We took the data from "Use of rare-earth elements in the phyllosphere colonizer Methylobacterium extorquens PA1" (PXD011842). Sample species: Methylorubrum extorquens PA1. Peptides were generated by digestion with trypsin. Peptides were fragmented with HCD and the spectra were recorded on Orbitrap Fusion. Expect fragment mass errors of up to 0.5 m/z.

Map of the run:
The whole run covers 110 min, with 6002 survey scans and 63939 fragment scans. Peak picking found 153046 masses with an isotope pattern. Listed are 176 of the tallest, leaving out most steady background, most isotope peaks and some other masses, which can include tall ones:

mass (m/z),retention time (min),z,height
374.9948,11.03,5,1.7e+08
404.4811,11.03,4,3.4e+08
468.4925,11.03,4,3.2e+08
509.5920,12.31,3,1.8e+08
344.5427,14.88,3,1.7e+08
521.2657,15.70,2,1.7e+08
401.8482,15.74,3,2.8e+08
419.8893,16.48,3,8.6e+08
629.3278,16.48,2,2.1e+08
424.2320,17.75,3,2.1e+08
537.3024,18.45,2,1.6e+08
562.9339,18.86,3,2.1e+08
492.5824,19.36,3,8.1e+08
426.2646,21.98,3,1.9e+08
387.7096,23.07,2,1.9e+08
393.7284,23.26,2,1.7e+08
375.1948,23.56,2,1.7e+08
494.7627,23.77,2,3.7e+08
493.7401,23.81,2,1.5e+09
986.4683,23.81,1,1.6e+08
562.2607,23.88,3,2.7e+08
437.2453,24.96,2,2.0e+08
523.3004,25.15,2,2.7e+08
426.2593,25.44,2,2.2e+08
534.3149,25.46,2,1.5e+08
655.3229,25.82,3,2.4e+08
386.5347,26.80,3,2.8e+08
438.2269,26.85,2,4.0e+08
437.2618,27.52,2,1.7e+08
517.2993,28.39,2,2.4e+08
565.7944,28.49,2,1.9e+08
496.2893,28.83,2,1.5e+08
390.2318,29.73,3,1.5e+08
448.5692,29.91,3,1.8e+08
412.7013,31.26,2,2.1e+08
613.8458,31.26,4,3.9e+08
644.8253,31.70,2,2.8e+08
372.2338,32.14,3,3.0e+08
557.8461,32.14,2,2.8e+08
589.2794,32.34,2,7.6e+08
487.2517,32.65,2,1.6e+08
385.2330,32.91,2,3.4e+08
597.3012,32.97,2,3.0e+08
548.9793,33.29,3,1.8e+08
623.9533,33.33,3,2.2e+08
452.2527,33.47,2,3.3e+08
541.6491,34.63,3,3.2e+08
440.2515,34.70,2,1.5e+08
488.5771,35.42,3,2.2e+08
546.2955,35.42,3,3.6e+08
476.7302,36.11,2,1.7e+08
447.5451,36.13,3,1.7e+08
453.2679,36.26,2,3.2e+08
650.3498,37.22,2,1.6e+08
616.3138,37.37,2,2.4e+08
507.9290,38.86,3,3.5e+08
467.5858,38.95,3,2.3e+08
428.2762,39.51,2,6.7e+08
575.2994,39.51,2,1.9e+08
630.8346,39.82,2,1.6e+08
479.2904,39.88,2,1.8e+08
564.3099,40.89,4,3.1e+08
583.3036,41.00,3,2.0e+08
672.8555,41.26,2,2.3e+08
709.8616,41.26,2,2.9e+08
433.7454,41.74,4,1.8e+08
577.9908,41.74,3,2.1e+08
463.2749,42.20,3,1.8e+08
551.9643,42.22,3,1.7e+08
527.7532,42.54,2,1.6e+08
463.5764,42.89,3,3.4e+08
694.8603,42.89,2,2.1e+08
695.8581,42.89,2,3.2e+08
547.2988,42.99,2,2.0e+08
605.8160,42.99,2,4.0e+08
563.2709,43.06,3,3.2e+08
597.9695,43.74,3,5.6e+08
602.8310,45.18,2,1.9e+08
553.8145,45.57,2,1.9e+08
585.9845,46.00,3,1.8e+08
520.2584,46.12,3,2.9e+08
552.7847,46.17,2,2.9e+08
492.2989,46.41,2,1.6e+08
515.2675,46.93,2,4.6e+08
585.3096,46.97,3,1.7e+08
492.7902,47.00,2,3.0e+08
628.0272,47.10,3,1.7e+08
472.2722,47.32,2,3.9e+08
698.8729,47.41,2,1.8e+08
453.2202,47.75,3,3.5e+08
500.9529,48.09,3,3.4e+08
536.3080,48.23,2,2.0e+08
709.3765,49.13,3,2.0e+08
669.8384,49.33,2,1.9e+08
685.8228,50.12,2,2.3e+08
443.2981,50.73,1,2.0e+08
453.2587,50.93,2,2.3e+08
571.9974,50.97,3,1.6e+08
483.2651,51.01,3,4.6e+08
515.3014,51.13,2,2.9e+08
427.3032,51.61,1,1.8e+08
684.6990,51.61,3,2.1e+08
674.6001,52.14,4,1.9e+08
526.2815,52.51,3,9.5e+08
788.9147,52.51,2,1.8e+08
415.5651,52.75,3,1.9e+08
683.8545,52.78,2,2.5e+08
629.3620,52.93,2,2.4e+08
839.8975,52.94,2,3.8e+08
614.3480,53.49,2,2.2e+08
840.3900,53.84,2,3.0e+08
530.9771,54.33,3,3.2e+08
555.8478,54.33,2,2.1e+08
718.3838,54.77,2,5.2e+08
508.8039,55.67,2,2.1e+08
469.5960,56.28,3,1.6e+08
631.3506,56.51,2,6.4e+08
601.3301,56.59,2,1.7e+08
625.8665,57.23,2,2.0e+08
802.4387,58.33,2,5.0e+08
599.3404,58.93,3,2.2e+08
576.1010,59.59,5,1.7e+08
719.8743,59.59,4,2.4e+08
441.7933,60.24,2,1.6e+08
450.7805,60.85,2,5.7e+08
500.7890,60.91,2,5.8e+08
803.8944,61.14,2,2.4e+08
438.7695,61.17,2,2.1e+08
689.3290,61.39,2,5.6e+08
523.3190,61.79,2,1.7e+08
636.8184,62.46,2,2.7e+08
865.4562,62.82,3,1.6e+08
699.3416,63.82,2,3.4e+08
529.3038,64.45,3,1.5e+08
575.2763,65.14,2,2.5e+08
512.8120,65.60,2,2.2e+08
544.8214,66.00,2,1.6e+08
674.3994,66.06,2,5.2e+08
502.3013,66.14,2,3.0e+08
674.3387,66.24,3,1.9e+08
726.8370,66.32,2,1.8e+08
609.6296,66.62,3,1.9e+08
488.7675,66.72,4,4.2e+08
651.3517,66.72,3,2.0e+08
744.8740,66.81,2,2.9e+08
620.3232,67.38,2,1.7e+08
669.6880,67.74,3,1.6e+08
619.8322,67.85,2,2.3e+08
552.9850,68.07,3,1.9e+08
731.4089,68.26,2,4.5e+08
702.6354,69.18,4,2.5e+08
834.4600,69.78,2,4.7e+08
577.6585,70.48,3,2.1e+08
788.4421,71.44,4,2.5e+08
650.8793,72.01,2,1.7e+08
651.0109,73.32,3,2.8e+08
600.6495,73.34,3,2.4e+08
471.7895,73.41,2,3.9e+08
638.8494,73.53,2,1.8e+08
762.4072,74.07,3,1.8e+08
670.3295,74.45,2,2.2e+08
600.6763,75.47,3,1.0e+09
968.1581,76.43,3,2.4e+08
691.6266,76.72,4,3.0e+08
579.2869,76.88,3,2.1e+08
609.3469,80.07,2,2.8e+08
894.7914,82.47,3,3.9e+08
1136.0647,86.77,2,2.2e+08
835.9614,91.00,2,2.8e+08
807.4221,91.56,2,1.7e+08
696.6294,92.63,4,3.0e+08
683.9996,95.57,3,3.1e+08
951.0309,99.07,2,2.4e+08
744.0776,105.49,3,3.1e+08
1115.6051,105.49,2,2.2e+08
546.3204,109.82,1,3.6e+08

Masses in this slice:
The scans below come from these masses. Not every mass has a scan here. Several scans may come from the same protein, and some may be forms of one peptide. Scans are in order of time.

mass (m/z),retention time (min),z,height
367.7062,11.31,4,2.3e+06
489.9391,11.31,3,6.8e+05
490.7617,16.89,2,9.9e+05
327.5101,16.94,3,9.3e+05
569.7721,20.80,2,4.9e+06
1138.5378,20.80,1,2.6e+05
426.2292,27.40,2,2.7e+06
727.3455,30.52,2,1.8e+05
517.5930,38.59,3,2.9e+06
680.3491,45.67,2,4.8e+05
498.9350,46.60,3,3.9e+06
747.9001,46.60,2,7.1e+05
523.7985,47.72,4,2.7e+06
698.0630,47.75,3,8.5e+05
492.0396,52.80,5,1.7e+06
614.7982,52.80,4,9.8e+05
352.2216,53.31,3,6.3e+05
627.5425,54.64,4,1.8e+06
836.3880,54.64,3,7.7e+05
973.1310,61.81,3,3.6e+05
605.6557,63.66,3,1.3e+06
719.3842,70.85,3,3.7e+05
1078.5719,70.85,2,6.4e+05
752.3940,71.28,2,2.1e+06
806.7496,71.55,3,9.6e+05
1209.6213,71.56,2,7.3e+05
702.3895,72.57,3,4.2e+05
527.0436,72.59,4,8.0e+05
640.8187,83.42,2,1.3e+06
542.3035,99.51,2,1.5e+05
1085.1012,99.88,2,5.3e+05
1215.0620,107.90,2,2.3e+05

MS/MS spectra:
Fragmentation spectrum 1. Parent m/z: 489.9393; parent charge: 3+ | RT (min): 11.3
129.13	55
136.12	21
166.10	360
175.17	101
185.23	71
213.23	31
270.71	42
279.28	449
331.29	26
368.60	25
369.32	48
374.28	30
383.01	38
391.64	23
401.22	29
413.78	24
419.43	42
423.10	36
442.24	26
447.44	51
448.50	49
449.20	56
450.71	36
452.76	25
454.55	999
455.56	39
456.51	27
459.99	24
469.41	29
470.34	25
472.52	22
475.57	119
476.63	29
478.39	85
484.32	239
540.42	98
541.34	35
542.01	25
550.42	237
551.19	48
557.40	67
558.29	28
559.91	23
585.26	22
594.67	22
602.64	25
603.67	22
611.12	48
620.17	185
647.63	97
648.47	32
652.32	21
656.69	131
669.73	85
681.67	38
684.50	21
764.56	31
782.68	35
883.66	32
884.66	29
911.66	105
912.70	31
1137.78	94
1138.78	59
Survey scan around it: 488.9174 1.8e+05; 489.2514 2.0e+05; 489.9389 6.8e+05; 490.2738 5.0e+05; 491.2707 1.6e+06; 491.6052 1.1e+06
Fragment assignments: 175.17 y1, 331.29 y2, 166.10 y2^2, 557.40 y4, 279.28 y4^2, 550.42 y10^2, 213.23 b2, 369.32 b3, 911.66 b9, 1137.78 b11, 647.63 b12^2, 540.42 y4-NH3, 620.17 y11-NH3^2, 484.32 prec-H2O^3, 558.29 y4 iso1, 912.70 b9 iso1, 1138.78 b11 iso1
Possible sequences:
* IVRPASGTEPERR, firm
Protein: peptidoglycan lytic exotransglycosylase (Mchl_1840, B7KV32, Methylorubrum extorquens)

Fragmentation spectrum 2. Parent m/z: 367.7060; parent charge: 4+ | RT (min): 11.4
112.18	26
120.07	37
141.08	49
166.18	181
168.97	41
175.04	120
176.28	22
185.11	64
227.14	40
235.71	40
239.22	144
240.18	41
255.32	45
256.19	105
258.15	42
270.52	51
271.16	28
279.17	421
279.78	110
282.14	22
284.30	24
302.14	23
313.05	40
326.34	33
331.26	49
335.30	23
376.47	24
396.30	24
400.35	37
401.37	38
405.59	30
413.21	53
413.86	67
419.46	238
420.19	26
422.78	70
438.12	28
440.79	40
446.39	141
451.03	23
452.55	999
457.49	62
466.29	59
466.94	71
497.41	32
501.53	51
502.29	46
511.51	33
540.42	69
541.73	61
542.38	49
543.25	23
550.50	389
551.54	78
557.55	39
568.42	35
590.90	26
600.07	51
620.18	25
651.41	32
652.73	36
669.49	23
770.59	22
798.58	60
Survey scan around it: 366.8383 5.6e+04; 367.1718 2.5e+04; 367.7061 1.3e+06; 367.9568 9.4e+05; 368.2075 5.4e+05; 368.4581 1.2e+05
The same neutral mass as scan 1, at another charge and at about the same time. Shared peaks include that scan's y1, y2, y2^2, y4^2 and y10^2.
Fragment assignments: 175.04 y1, 331.26 y2, 166.18 y2^2, 279.17 y4^2, 550.50 y10^2, 419.46 y11^3, 452.55 y12^3, 446.39 y12-H2O^3
Possible sequences:
* IVRPASGTEPERR, firm
Protein: peptidoglycan lytic exotransglycosylase (Mchl_1840, B7KV32, Methylorubrum extorquens)

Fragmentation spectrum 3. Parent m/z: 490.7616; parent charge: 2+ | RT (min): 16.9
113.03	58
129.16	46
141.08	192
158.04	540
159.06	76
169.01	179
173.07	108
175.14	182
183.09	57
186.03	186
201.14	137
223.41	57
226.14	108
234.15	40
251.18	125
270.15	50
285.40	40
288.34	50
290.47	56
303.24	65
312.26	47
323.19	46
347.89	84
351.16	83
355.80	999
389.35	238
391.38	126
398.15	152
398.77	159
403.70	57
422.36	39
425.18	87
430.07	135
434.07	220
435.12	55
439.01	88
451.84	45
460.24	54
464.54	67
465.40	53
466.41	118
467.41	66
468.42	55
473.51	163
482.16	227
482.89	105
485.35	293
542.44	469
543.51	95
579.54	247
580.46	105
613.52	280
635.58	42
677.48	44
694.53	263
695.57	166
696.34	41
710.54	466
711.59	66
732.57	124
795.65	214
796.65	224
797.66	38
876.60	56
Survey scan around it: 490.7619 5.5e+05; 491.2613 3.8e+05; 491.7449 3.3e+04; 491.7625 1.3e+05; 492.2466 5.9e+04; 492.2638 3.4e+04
Fragment assignments: 175.14 y1, 303.24 y2, 466.41 y3, 579.54 y4, 290.47 y4^2, 694.53 y5, 347.89 y5^2, 795.65 y6, 434.07 y7^2, 186.03 b2, 285.40 y2-H2O, 677.48 y5-NH3, 169.01 b2-NH3, 270.15 b3-NH3, 158.04 a2, 482.16 prec-H2O^2, 580.46 y4 iso1
Possible sequences:
* NATDLYKR, firm
Protein: DUF305 domain-containing protein (BK022_13360, A0A1S1P4R1, Methylorubrum extorquens)

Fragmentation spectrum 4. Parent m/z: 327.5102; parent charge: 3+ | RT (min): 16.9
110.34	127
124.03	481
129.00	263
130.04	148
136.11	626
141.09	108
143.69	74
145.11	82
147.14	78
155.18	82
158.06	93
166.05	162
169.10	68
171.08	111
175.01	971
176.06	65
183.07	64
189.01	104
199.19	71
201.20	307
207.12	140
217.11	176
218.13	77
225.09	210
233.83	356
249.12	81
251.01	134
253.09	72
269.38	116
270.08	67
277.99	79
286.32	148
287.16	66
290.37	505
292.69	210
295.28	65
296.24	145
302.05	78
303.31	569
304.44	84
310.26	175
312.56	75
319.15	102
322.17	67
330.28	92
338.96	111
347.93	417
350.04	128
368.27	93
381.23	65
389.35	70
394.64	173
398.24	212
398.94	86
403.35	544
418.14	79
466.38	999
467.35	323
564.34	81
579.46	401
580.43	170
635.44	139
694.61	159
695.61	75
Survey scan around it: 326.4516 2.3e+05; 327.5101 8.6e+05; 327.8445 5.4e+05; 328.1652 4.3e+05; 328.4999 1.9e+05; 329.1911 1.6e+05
The same neutral mass as scan 3, in a different charge state and at about the same time. The peaks in common include scan 3's y1, y2, y3, y4, y4^2, y5 and y5^2.
Fragment assignments: 175.01 y1, 303.31 y2, 466.38 y3, 233.83 y3^2, 579.46 y4, 290.37 y4^2, 694.61 y5, 347.93 y5^2, 398.24 y6^2, 389.35 y6-H2O^2, 169.10 b2-NH3, 136.11 imm(Y), 467.35 y3 iso1, 580.43 y4 iso1, 695.61 y5 iso1
Possible sequences:
* NATDLYKR, firm
Protein: DUF305 domain-containing protein (BK022_13360, A0A1S1P4R1, Methylorubrum extorquens)

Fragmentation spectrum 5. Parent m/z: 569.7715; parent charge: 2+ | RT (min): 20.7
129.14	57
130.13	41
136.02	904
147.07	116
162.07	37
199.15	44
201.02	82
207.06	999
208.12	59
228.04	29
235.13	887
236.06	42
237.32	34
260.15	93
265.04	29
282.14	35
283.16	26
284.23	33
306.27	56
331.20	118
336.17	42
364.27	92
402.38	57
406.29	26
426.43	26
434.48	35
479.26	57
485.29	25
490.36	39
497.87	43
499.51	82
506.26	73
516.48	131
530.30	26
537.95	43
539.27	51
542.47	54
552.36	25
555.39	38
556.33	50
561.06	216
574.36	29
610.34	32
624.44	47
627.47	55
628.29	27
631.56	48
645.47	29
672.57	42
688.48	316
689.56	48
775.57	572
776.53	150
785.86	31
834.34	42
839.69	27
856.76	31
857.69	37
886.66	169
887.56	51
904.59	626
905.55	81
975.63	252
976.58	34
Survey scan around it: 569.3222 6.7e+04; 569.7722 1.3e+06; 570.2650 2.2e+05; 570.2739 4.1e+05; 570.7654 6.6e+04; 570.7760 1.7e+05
Fragment assignments: 147.07 y1, 260.15 y2, 331.20 y3, 402.38 y4, 516.48 y5, 631.56 y6, 688.48 y7, 775.57 y8, 904.59 y9, 975.63 y10, 235.13 b2, 364.27 b3, 129.14 y1-H2O, 499.51 y5-NH3, 886.66 y9-H2O, 490.36 b5-H2O, 207.06 a2, 336.17 a3, 561.06 prec-H2O^2, 689.56 y7 iso1, 776.53 y8 iso1, 905.55 y9 iso1, 976.58 y10 iso1
Possible sequences:
* YAESGDNAALK, firm
Protein: DUF305 domain-containing protein (BK022_13360, A0A1S1P4R1, Methylorubrum extorquens)

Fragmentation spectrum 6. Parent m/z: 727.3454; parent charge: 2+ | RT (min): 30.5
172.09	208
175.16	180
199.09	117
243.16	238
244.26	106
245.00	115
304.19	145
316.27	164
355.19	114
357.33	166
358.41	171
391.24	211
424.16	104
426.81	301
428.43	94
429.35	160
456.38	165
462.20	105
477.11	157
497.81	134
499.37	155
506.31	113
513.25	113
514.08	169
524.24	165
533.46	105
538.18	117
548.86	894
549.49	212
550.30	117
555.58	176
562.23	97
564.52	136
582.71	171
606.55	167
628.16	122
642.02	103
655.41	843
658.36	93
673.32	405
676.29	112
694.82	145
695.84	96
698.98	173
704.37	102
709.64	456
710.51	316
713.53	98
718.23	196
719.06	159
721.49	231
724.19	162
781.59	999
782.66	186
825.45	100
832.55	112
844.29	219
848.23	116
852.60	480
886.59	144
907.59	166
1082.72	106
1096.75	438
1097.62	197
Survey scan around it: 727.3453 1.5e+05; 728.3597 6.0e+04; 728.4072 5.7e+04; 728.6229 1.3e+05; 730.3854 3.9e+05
Fragment assignments: 175.16 y1, 555.58 y5, 781.59 y7, 852.60 y8, 426.81 y8^2, 1096.75 y10, 548.86 y10^2, 606.55 y11^2, 642.02 y12^2, 698.98 y13^2, 172.09 b2, 243.16 b3, 358.41 b4, 673.32 b7, 655.41 b7-H2O, 782.66 y7 iso1, 1097.62 y10 iso1
Possible sequences:
* GNADPFAPEHAATR, firm
Protein: Putative glycosyl transferase (TK0001_5388, A0A2N9AXB3, Methylorubrum extorquens)

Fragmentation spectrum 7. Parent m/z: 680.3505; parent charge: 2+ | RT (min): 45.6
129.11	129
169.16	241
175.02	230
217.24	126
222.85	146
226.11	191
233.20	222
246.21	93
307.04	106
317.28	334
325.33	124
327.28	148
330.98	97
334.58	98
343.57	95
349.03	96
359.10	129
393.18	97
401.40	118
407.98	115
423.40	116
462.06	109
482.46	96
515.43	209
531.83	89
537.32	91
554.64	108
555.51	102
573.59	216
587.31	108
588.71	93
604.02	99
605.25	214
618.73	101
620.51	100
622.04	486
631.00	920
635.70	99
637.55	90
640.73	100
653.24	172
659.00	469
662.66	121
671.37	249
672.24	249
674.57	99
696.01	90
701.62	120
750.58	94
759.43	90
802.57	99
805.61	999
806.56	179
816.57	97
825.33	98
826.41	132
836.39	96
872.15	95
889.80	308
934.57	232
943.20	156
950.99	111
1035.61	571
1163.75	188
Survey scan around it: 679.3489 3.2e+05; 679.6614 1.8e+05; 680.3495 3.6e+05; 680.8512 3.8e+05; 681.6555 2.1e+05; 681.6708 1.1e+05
Fragment assignments: 175.02 y1, 246.21 y2, 317.28 y3, 805.61 y7, 934.57 y8, 1035.61 y9, 1163.75 y10, 631.00 y11^2, 325.33 b3, 622.04 y11-H2O^2, 537.32 b5-H2O, 169.16 a2, 671.37 prec-H2O^2, 806.56 y7 iso1
Possible sequences:
* VPQTEPYLDAAR, firm
Protein: Putative glycosyl transferase (TK0001_5388, A0A2N9AXB3, Methylorubrum extorquens)

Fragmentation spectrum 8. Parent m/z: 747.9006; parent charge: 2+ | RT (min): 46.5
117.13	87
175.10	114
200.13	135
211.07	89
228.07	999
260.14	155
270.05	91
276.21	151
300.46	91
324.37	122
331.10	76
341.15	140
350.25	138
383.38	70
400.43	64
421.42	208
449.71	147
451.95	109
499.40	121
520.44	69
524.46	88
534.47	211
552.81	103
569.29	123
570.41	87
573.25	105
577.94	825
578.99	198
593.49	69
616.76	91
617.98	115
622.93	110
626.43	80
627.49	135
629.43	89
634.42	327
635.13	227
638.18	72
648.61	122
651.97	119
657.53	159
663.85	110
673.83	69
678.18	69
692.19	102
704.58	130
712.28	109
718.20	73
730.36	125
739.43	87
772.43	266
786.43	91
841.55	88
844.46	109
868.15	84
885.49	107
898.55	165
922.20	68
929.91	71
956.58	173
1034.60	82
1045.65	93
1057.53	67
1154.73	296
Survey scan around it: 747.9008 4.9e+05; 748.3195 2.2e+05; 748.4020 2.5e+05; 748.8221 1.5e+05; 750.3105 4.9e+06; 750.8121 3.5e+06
Fragment assignments: 499.40 y4, 657.53 y6, 772.43 y7, 885.49 y8, 956.58 y9, 1057.53 y10, 1154.73 y11, 577.94 y11^2, 634.42 y12^2, 228.07 b2, 341.15 b3, 520.44 y10-H2O^2, 211.07 b2-NH3, 324.37 b3-NH3, 421.42 b4-NH3, 593.49 b6-NH3, 200.13 a2
Possible sequences:
* LNLPTALDSAHQSK, firm
Protein: DUF305 domain-containing protein (BK022_13360, A0A1S1P4R1, Methylorubrum extorquens)

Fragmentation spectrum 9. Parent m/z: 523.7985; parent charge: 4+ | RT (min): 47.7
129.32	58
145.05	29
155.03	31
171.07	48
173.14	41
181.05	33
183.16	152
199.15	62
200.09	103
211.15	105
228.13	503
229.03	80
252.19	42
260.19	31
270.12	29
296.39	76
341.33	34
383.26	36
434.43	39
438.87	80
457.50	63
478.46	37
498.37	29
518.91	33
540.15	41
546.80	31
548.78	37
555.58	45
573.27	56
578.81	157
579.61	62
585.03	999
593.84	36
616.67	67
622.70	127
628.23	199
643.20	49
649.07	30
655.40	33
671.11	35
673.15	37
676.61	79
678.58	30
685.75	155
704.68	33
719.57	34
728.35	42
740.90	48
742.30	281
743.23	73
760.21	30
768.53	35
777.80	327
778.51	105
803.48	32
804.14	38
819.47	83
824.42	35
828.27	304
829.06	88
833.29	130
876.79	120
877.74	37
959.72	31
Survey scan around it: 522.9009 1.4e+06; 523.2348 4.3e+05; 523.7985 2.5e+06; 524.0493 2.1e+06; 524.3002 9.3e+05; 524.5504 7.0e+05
Relative to scan 8, the neutral mass is about 597.38 Da heavier. The peaks in common include that scan's b2 and b3. Shifted by that mass, divided by the ion's charge: scan 8's y11^2 to 876.79 (y16^2 here).
Fragment assignments: 260.19 y2, 959.72 y8, 548.78 y9^2, 628.23 y11^2, 685.75 y12^2, 742.30 y13^2, 777.80 y14^2, 828.27 y15^2, 876.79 y16^2, 228.13 b2, 341.33 b3, 578.81 y16-H2O^3, 211.15 b2-NH3, 200.09 a2, 622.70 y17^3 or b12-H2O^2
Possible sequences:
* LNLPTALDSAHQSKLDKLK, firm
Protein: DUF305 domain-containing protein (BK022_13360, A0A1S1P4R1, Methylorubrum extorquens)

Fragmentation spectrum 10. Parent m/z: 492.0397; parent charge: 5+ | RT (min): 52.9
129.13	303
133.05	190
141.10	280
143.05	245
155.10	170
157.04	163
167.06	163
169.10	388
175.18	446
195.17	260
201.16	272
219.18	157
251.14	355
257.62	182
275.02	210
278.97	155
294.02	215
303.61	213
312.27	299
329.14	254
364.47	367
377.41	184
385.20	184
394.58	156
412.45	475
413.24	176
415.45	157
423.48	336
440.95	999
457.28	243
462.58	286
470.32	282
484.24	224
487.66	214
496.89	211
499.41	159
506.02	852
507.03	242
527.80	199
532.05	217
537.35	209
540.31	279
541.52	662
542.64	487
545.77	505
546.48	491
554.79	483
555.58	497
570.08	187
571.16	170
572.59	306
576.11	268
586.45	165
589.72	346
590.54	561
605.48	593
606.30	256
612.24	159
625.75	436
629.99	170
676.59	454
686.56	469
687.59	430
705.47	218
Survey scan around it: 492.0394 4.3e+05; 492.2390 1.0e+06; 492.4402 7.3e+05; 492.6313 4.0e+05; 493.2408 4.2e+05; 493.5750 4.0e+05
Fragment assignments: 175.18 y1, 312.27 y2, 572.59 y4, 686.56 y5, 412.45 y6^2, 169.10 b2, 329.14 b3, 506.02 b9^2, 541.52 b10^2, 589.72 b11^2, 625.75 b12^2, 141.10 a2
Possible sequences:
* APC(cam)VGLC(cam)DHAPAVEVGHNFLHR, firm
Protein: Tungsten-containing formate dehydrogenase beta subunit (Q8KTI8, Methylorubrum extorquens)

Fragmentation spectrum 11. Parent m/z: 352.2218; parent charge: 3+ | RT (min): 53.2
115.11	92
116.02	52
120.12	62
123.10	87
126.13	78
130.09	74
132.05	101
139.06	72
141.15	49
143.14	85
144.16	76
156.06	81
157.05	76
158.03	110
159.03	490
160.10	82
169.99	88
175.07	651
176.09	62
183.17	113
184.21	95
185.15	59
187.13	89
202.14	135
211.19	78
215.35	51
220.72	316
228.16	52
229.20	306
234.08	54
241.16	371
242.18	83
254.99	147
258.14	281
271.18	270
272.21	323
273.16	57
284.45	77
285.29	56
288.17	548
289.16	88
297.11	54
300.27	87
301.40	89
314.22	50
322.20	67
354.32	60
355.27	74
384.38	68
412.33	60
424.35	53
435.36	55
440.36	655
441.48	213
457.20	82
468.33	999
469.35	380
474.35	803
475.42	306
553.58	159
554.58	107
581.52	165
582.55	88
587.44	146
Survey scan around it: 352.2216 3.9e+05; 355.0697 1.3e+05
Fragment assignments: 175.07 y1, 288.17 y2, 474.35 y3, 587.44 y4, 258.14 b2, 355.27 b3, 468.33 b4, 581.52 b5, 384.38 b6^2, 271.18 y2-NH3, 241.16 b2-NH3, 159.03 imm(W), 469.35 b4 iso1, 475.42 y3 iso1
Possible sequences:
* TRPLLWLR, firm
Protein: peptidoglycan lytic exotransglycosylase (Mchl_1840, B7KV32, Methylorubrum extorquens)

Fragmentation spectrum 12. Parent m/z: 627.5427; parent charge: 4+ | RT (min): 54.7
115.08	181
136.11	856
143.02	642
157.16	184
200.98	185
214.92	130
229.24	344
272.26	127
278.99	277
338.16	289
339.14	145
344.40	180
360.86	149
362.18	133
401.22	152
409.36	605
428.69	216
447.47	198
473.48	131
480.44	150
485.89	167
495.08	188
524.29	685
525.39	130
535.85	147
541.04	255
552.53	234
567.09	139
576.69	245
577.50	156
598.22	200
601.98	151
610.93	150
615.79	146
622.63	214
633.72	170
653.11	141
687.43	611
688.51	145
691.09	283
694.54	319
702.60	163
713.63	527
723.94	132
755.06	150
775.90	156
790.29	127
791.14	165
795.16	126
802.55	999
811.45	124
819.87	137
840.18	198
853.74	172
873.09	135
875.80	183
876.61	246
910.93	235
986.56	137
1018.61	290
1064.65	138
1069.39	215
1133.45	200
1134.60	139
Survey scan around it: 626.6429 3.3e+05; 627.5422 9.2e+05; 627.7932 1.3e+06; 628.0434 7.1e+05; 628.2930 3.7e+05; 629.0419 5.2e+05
Fragment assignments: 338.16 y2, 409.36 y3, 524.29 y4, 687.43 y5, 802.55 y6, 1064.65 y8, 1069.39 y18^2, 1133.45 y19^2, 143.02 b2, 567.09 b11^2, 853.74 b16^2, 910.93 b17^2, 157.16 y1-H2O, 795.16 b15-H2O^2, 115.08 a2, 136.11 imm(Y), 525.39 y4 iso1
Possible sequences:
* AAVEAEDTHAHIPTYVDYDAYR, firm
Protein: Tungsten-containing formate dehydrogenase beta subunit (Q8KTI8, Methylorubrum extorquens)

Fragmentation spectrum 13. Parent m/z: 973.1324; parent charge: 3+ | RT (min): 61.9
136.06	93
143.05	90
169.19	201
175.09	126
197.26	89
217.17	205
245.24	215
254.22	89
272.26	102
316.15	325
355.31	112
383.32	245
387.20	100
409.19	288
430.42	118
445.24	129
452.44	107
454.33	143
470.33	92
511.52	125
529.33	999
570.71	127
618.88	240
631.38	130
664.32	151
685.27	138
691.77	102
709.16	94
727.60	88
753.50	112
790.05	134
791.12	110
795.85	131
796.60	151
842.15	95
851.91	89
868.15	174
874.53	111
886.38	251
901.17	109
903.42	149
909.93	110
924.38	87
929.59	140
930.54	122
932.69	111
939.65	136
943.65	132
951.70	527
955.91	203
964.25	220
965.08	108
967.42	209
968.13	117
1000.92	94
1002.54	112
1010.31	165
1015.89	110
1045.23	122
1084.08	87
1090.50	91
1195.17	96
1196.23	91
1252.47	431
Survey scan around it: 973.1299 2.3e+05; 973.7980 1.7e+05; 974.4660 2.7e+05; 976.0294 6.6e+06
Fragment assignments: 175.09 y1, 409.19 y3, 874.53 y14^2, 903.42 y15^2, 951.70 y16^2, 1195.17 y21^2, 1252.47 y22^2, 245.24 b2, 316.15 b3, 529.33 b5, 1090.50 b20^2, 217.17 a2, 967.42 prec-H2O^3, 136.06 imm(Y)
Possible sequences:
* LMAVNGDEGEPGTFKDQLYLNTDPHR, fair
Protein: Tungsten-containing formate dehydrogenase beta subunit (Q8KTI8, Methylorubrum extorquens), if the peptide is right

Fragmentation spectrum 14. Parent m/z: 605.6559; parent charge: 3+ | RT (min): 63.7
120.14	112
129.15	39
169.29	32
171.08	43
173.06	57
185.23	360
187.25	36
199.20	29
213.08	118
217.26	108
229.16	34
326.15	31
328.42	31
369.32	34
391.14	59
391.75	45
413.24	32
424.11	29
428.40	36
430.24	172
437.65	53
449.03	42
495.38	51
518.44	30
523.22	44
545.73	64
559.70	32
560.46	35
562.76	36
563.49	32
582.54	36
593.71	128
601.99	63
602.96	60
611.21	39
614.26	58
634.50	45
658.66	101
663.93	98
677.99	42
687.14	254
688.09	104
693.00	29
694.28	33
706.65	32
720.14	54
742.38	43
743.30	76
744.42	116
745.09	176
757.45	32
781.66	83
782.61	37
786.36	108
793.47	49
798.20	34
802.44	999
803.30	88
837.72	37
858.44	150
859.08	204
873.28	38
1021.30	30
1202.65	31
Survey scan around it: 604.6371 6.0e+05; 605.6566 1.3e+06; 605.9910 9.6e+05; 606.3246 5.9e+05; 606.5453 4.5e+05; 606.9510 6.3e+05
Fragment assignments: 430.24 y4, 634.50 y6, 495.38 y11^2, 658.66 y14^2, 687.14 y15^2, 858.44 y18^2, 213.08 b2, 413.24 y4-NH3, 185.23 a2, 744.42 y16^2 or y8-H2O, 120.14 imm(F)
Possible sequences:
* VLDDGGLRGLGGAGFPTGR, fair
Protein: Tungsten-containing formate dehydrogenase beta subunit (Q8KTI8, Methylorubrum extorquens), if the peptide is right

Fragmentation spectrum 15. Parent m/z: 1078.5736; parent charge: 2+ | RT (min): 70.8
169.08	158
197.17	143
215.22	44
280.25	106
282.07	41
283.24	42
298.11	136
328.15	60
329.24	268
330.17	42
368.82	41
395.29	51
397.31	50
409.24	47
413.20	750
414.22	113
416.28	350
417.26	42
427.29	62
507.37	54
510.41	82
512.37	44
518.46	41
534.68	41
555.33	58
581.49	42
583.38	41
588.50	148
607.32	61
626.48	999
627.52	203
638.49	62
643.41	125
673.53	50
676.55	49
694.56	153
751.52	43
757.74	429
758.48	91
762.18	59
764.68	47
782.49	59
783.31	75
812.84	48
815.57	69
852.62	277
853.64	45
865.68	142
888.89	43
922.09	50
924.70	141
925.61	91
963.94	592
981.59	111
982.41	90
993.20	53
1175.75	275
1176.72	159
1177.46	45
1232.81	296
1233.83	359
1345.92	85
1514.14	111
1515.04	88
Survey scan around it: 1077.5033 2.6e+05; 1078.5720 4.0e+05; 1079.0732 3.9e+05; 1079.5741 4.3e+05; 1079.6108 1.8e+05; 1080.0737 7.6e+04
Fragment assignments: 329.24 y3, 416.28 y4, 626.48 y6, 782.49 y8, 588.50 y13^2, 1345.92 y15, 673.53 y15^2, 1514.14 y17, 757.74 y17^2, 865.68 y19^2, 963.94 y21^2, 328.15 b3, 427.29 b4, 643.41 b6, 215.22 y2-NH3, 512.37 y5-NH3, 764.68 y8-H2O, 409.24 b4-H2O, 510.41 b5-H2O, 924.70 y10 or b9, 981.59 b10 or y11, 1175.75 y13 or b12, 1232.81 y14 or b13, 417.26 y4 iso1, 627.52 y6 iso1, 1515.04 y17 iso1
Possible sequences:
* TEPVTDPALGPPGAAGVPLSPGR, firm
Protein: peptidoglycan lytic exotransglycosylase (Mchl_1840, B7KV32, Methylorubrum extorquens)

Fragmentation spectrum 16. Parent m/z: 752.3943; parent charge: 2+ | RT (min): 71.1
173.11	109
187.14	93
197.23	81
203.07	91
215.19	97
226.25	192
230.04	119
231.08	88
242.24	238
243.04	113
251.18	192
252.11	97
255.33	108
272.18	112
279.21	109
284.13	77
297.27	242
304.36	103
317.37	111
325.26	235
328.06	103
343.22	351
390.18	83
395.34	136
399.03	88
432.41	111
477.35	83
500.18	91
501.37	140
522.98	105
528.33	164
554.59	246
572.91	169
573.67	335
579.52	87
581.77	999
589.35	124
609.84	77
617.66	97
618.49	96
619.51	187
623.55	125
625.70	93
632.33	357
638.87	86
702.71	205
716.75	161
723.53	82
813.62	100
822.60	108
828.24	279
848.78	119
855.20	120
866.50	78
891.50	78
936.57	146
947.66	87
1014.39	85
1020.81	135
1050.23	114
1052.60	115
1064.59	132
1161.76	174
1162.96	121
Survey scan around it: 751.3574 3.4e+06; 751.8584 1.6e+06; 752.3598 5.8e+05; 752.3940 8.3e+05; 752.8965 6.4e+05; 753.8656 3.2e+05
Fragment assignments: 589.35 y5, 936.57 y8, 1064.59 y9, 1161.76 y10, 581.77 y10^2, 242.24 b3, 343.22 b4, 325.26 b4-H2O, 1162.96 y10 iso1
Possible sequences:
* AGITPQAYLEDAVR, firm
Protein: Ribonuclease H (rnhA, A9W185, Methylorubrum extorquens)

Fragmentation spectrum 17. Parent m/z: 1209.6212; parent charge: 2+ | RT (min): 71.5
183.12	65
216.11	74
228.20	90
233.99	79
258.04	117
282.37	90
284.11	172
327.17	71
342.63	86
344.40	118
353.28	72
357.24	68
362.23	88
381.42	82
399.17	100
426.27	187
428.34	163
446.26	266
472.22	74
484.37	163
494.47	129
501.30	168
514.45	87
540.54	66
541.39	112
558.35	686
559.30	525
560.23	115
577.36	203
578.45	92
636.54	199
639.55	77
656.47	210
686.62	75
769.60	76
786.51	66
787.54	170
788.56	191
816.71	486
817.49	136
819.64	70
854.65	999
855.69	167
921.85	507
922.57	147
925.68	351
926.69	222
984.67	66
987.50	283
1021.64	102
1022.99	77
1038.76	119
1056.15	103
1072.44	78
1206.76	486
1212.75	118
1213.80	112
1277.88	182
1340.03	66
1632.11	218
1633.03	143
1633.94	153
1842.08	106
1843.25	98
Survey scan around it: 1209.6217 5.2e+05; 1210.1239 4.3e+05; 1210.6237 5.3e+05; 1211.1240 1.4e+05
Fragment assignments: 362.23 y3, 558.35 y5, 686.62 y6, 854.65 y8, 925.68 y9, 1038.76 y10, 1206.76 y12, 1277.88 y13, 639.55 y13^2, 1632.11 y17, 816.71 y17^2, 1842.08 y19, 921.85 y19^2, 987.50 y20^2, 1022.99 y21^2, 446.26 b5, 577.36 b6, 787.54 b8, 1212.75 b13, 344.40 y3-H2O, 540.54 y5-H2O, 541.39 y5-NH3, 1021.64 y10-NH3, 228.20 b3-H2O, 357.24 b4-H2O, 428.34 b5-H2O, 656.47 b7-H2O, 769.60 b8-H2O, 578.45 b6 iso1, 855.69 y8 iso1, 926.69 y9 iso1, 1213.80 b13 iso1, 1633.03 y17 iso1, 1843.25 y19 iso1
Possible sequences:
* TSGEAMPLPADAAPALAPAQPVQSK, firm
Protein: Ribonuclease H (rnhA, A9W185, Methylorubrum extorquens)

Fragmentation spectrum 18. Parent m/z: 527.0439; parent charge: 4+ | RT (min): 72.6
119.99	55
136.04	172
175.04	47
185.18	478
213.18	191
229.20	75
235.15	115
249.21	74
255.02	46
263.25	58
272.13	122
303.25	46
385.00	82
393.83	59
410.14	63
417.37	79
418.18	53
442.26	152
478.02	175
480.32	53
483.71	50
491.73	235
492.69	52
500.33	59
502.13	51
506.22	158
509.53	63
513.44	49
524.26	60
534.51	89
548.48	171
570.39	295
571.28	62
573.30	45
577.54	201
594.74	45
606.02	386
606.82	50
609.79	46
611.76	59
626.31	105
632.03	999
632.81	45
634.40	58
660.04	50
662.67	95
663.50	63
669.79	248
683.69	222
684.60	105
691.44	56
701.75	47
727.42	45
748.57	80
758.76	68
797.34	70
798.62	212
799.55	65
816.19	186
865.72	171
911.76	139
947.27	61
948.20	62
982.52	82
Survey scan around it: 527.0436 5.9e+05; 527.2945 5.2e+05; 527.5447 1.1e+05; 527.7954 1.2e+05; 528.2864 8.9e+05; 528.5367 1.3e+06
Fragment assignments: 175.04 y1, 272.13 y2, 442.26 y4, 513.44 y5, 570.39 y6, 683.69 y7, 798.62 y8, 911.76 y9, 506.22 y14^3, 816.19 y15^2, 865.72 y16^2, 577.54 y16^3, 947.27 y17^2, 632.03 y17^3, 669.79 y18^3, 213.18 b2, 185.18 a2, 136.04 imm(Y), 571.28 y6 iso1, 684.60 y7 iso1, 799.55 y8 iso1
Possible sequences:
* VLYVDDRVPHLDLGAGLPR, firm
Protein: Putative glycosyl transferase (TK0001_5388, A0A2N9AXB3, Methylorubrum extorquens)

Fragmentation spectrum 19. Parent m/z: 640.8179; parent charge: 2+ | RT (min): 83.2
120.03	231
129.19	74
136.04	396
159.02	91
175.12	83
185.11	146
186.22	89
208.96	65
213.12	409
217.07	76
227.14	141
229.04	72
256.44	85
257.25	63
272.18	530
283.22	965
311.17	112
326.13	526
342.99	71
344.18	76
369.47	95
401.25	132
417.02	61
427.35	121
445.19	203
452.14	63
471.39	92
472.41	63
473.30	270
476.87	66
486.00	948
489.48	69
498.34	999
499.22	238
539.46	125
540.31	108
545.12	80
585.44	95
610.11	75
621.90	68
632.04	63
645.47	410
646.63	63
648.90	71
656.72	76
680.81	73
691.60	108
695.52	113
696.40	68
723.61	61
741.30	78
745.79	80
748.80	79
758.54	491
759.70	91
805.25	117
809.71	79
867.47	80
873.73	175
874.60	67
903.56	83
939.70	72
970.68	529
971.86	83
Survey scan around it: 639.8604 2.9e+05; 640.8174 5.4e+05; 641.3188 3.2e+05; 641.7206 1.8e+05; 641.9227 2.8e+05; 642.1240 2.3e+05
Fragment assignments: 175.12 y1, 272.18 y2, 401.25 y3, 498.34 y4, 645.47 y5, 758.54 y6, 873.73 y7, 970.68 y8, 486.00 y8^2, 311.17 b2, 283.22 a2, 632.04 prec-H2O^2, 120.03 imm(F), 499.22 y4 iso1, 646.63 y5 iso1, 759.70 y6 iso1, 874.60 y7 iso1, 971.86 y8 iso1
Possible sequences:
* YFPDLFPEPR, firm
Protein: Tungsten-containing formate dehydrogenase beta subunit (Q8KTI8, Methylorubrum extorquens)

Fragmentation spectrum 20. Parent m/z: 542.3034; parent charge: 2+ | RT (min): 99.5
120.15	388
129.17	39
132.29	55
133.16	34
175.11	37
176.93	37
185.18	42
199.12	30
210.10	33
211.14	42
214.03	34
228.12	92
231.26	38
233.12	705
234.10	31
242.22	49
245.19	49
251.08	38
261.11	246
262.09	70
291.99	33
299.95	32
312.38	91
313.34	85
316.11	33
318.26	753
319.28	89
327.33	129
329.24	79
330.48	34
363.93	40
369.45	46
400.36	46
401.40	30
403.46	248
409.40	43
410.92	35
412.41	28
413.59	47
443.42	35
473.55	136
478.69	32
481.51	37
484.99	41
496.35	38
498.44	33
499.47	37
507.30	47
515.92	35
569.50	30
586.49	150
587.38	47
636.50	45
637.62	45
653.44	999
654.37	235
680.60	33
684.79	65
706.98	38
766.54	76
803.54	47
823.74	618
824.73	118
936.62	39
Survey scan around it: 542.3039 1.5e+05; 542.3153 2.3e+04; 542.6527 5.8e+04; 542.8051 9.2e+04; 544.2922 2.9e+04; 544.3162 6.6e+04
Fragment assignments: 175.11 y1, 409.40 y3, 653.44 y5, 327.33 y5^2, 766.54 y6, 823.74 y7, 936.62 y8, 261.11 b2, 318.26 b3, 245.19 y2-NH3, 233.12 a2, 403.46 y7-H2O^2 or a4, 654.37 y5 iso1, 824.73 y7 iso1
Possible sequences:
* FLGLPFFSR, firm
Protein: PetM family of cytochrome b6f complex subunit 7 (TK0001_2439, A0A2N9ANV4, Methylorubrum extorquens)

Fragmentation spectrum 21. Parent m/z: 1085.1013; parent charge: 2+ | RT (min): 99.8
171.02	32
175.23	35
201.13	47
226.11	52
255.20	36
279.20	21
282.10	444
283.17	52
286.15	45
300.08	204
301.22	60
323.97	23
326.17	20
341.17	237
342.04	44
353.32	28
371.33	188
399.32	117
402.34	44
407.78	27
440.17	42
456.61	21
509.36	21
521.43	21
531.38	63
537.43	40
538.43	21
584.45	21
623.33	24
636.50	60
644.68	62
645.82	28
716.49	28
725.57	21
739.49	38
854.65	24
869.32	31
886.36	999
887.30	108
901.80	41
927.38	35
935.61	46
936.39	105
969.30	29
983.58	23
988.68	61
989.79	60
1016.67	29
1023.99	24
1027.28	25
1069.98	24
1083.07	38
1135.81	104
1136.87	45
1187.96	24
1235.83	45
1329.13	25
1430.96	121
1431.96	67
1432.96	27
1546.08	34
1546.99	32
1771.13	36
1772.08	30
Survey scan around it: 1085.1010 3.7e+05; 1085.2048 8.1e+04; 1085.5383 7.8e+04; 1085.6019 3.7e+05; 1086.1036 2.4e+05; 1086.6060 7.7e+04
Fragment assignments: none
Possible sequences: unassigned

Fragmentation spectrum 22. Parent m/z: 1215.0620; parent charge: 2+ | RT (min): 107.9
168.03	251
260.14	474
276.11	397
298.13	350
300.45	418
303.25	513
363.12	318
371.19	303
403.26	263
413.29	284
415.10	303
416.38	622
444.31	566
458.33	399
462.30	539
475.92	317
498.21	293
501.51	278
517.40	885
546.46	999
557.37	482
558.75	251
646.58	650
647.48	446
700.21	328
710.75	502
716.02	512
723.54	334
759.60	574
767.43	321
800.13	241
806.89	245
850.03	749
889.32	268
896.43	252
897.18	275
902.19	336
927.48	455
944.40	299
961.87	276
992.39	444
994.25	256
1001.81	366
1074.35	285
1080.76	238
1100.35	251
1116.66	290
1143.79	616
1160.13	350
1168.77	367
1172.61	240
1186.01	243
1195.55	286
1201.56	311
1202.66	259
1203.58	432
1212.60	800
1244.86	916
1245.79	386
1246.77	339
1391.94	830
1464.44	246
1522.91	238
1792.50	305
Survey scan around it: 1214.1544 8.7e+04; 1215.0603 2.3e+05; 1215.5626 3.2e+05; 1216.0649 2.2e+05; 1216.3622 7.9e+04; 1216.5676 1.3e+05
Fragment assignments: 303.25 y2, 416.38 y3, 517.40 y4, 646.58 y5, 759.60 y6, 1001.81 y8, 1116.66 y9, 1244.86 y11, 1391.94 y12, 1522.91 y13, 260.14 b2, 462.30 b4, 444.31 b4-H2O, 557.37 b5-H2O, 889.32 b8-H2O, 1245.79 y11 iso1
Possible sequences:
* VC(cam)DSITC(cam)AMFGADELLETLQR, firm
Protein: Tungsten-containing formate dehydrogenase beta subunit (Q8KTI8, Methylorubrum extorquens)

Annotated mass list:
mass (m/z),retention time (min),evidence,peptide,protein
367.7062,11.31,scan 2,IVRPASGTEPERR,peptidoglycan lytic exotransglycosylase (B7KV32)
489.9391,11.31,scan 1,IVRPASGTEPERR,peptidoglycan lytic exotransglycosylase (B7KV32)
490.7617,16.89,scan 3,NATDLYKR,DUF305 domain-containing protein (A0A1S1P4R1)
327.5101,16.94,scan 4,NATDLYKR,DUF305 domain-containing protein (A0A1S1P4R1)
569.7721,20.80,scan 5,YAESGDNAALK,DUF305 domain-containing protein (A0A1S1P4R1)
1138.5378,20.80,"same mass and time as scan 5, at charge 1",YAESGDNAALK,DUF305 domain-containing protein (A0A1S1P4R1)
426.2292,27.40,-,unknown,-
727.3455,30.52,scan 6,GNADPFAPEHAATR,Putative glycosyl transferase (A0A2N9AXB3)
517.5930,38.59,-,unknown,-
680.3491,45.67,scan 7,VPQTEPYLDAAR,Putative glycosyl transferase (A0A2N9AXB3)
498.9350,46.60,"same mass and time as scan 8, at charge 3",LNLPTALDSAHQSK,DUF305 domain-containing protein (A0A1S1P4R1)
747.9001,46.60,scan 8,LNLPTALDSAHQSK,DUF305 domain-containing protein (A0A1S1P4R1)
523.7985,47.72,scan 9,LNLPTALDSAHQSKLDKLK,DUF305 domain-containing protein (A0A1S1P4R1)
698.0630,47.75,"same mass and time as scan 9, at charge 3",LNLPTALDSAHQSKLDKLK,DUF305 domain-containing protein (A0A1S1P4R1)
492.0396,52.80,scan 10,APC(cam)VGLC(cam)DHAPAVEVGHNFLHR,Tungsten-containing formate dehydrogenase beta subunit (Q8KTI8)
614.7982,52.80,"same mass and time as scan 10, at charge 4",APC(cam)VGLC(cam)DHAPAVEVGHNFLHR,Tungsten-containing formate dehydrogenase beta subunit (Q8KTI8)
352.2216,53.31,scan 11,TRPLLWLR,peptidoglycan lytic exotransglycosylase (B7KV32)
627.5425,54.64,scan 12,AAVEAEDTHAHIPTYVDYDAYR,Tungsten-containing formate dehydrogenase beta subunit (Q8KTI8)
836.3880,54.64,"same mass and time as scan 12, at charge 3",AAVEAEDTHAHIPTYVDYDAYR,Tungsten-containing formate dehydrogenase beta subunit (Q8KTI8)
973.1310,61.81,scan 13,LMAVNGDEGEPGTFKDQLYLNTDPHR (uncertain),"Tungsten-containing formate dehydrogenase beta subunit (Q8KTI8), if the peptide is right"
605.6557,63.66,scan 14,VLDDGGLRGLGGAGFPTGR (uncertain),"Tungsten-containing formate dehydrogenase beta subunit (Q8KTI8), if the peptide is right"
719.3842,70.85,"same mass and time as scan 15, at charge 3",TEPVTDPALGPPGAAGVPLSPGR,peptidoglycan lytic exotransglycosylase (B7KV32)
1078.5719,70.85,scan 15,TEPVTDPALGPPGAAGVPLSPGR,peptidoglycan lytic exotransglycosylase (B7KV32)
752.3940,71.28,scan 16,AGITPQAYLEDAVR,rnhA
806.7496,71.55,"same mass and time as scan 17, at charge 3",TSGEAMPLPADAAPALAPAQPVQSK,rnhA
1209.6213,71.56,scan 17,TSGEAMPLPADAAPALAPAQPVQSK,rnhA
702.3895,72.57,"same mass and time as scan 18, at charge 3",VLYVDDRVPHLDLGAGLPR,Putative glycosyl transferase (A0A2N9AXB3)
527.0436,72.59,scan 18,VLYVDDRVPHLDLGAGLPR,Putative glycosyl transferase (A0A2N9AXB3)
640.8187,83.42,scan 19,YFPDLFPEPR,Tungsten-containing formate dehydrogenase beta subunit (Q8KTI8)
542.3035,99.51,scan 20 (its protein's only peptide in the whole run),FLGLPFFSR,PetM family of cytochrome b6f complex subunit 7 (A0A2N9ANV4) (rests on one peptide)
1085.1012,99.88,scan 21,unknown,-
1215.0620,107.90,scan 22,VC(cam)DSITC(cam)AMFGADELLETLQR,Tungsten-containing formate dehydrogenase beta subunit (Q8KTI8)

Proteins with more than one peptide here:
- Scans 1, 2, 11 and 15: 3 peptides of peptidoglycan lytic exotransglycosylase (Mchl_1840, B7KV32, Methylorubrum extorquens). These scans cover residues 118-130, 207-214 and 299-321 of its 418 residues.
- Scans 3, 4, 5, 8 and 9: 4 peptides of DUF305 domain-containing protein (BK022_13360, A0A1S1P4R1, Methylorubrum extorquens). These scans cover residues 100-118 and 139-157 of its 181 residues.
- Scans 6, 7 and 18: 3 peptides of Putative glycosyl transferase (TK0001_5388, A0A2N9AXB3, Methylorubrum extorquens). These scans cover residues 192-205, 316-334 and 577-588 of its 691 residues.
- Scans 10, 12, 19 and 22: 4 peptides of Tungsten-containing formate dehydrogenase beta subunit (Q8KTI8, Methylorubrum extorquens). These scans cover residues 112-132, 144-165, 173-194 and 558-567 of its 572 residues. Scans 13 and 14 may belong here too.
- Scans 16 and 17: 2 peptides of Ribonuclease H (rnhA, A9W185, Methylorubrum extorquens). These scans cover residues 149-173 and 194-207 of its 228 residues.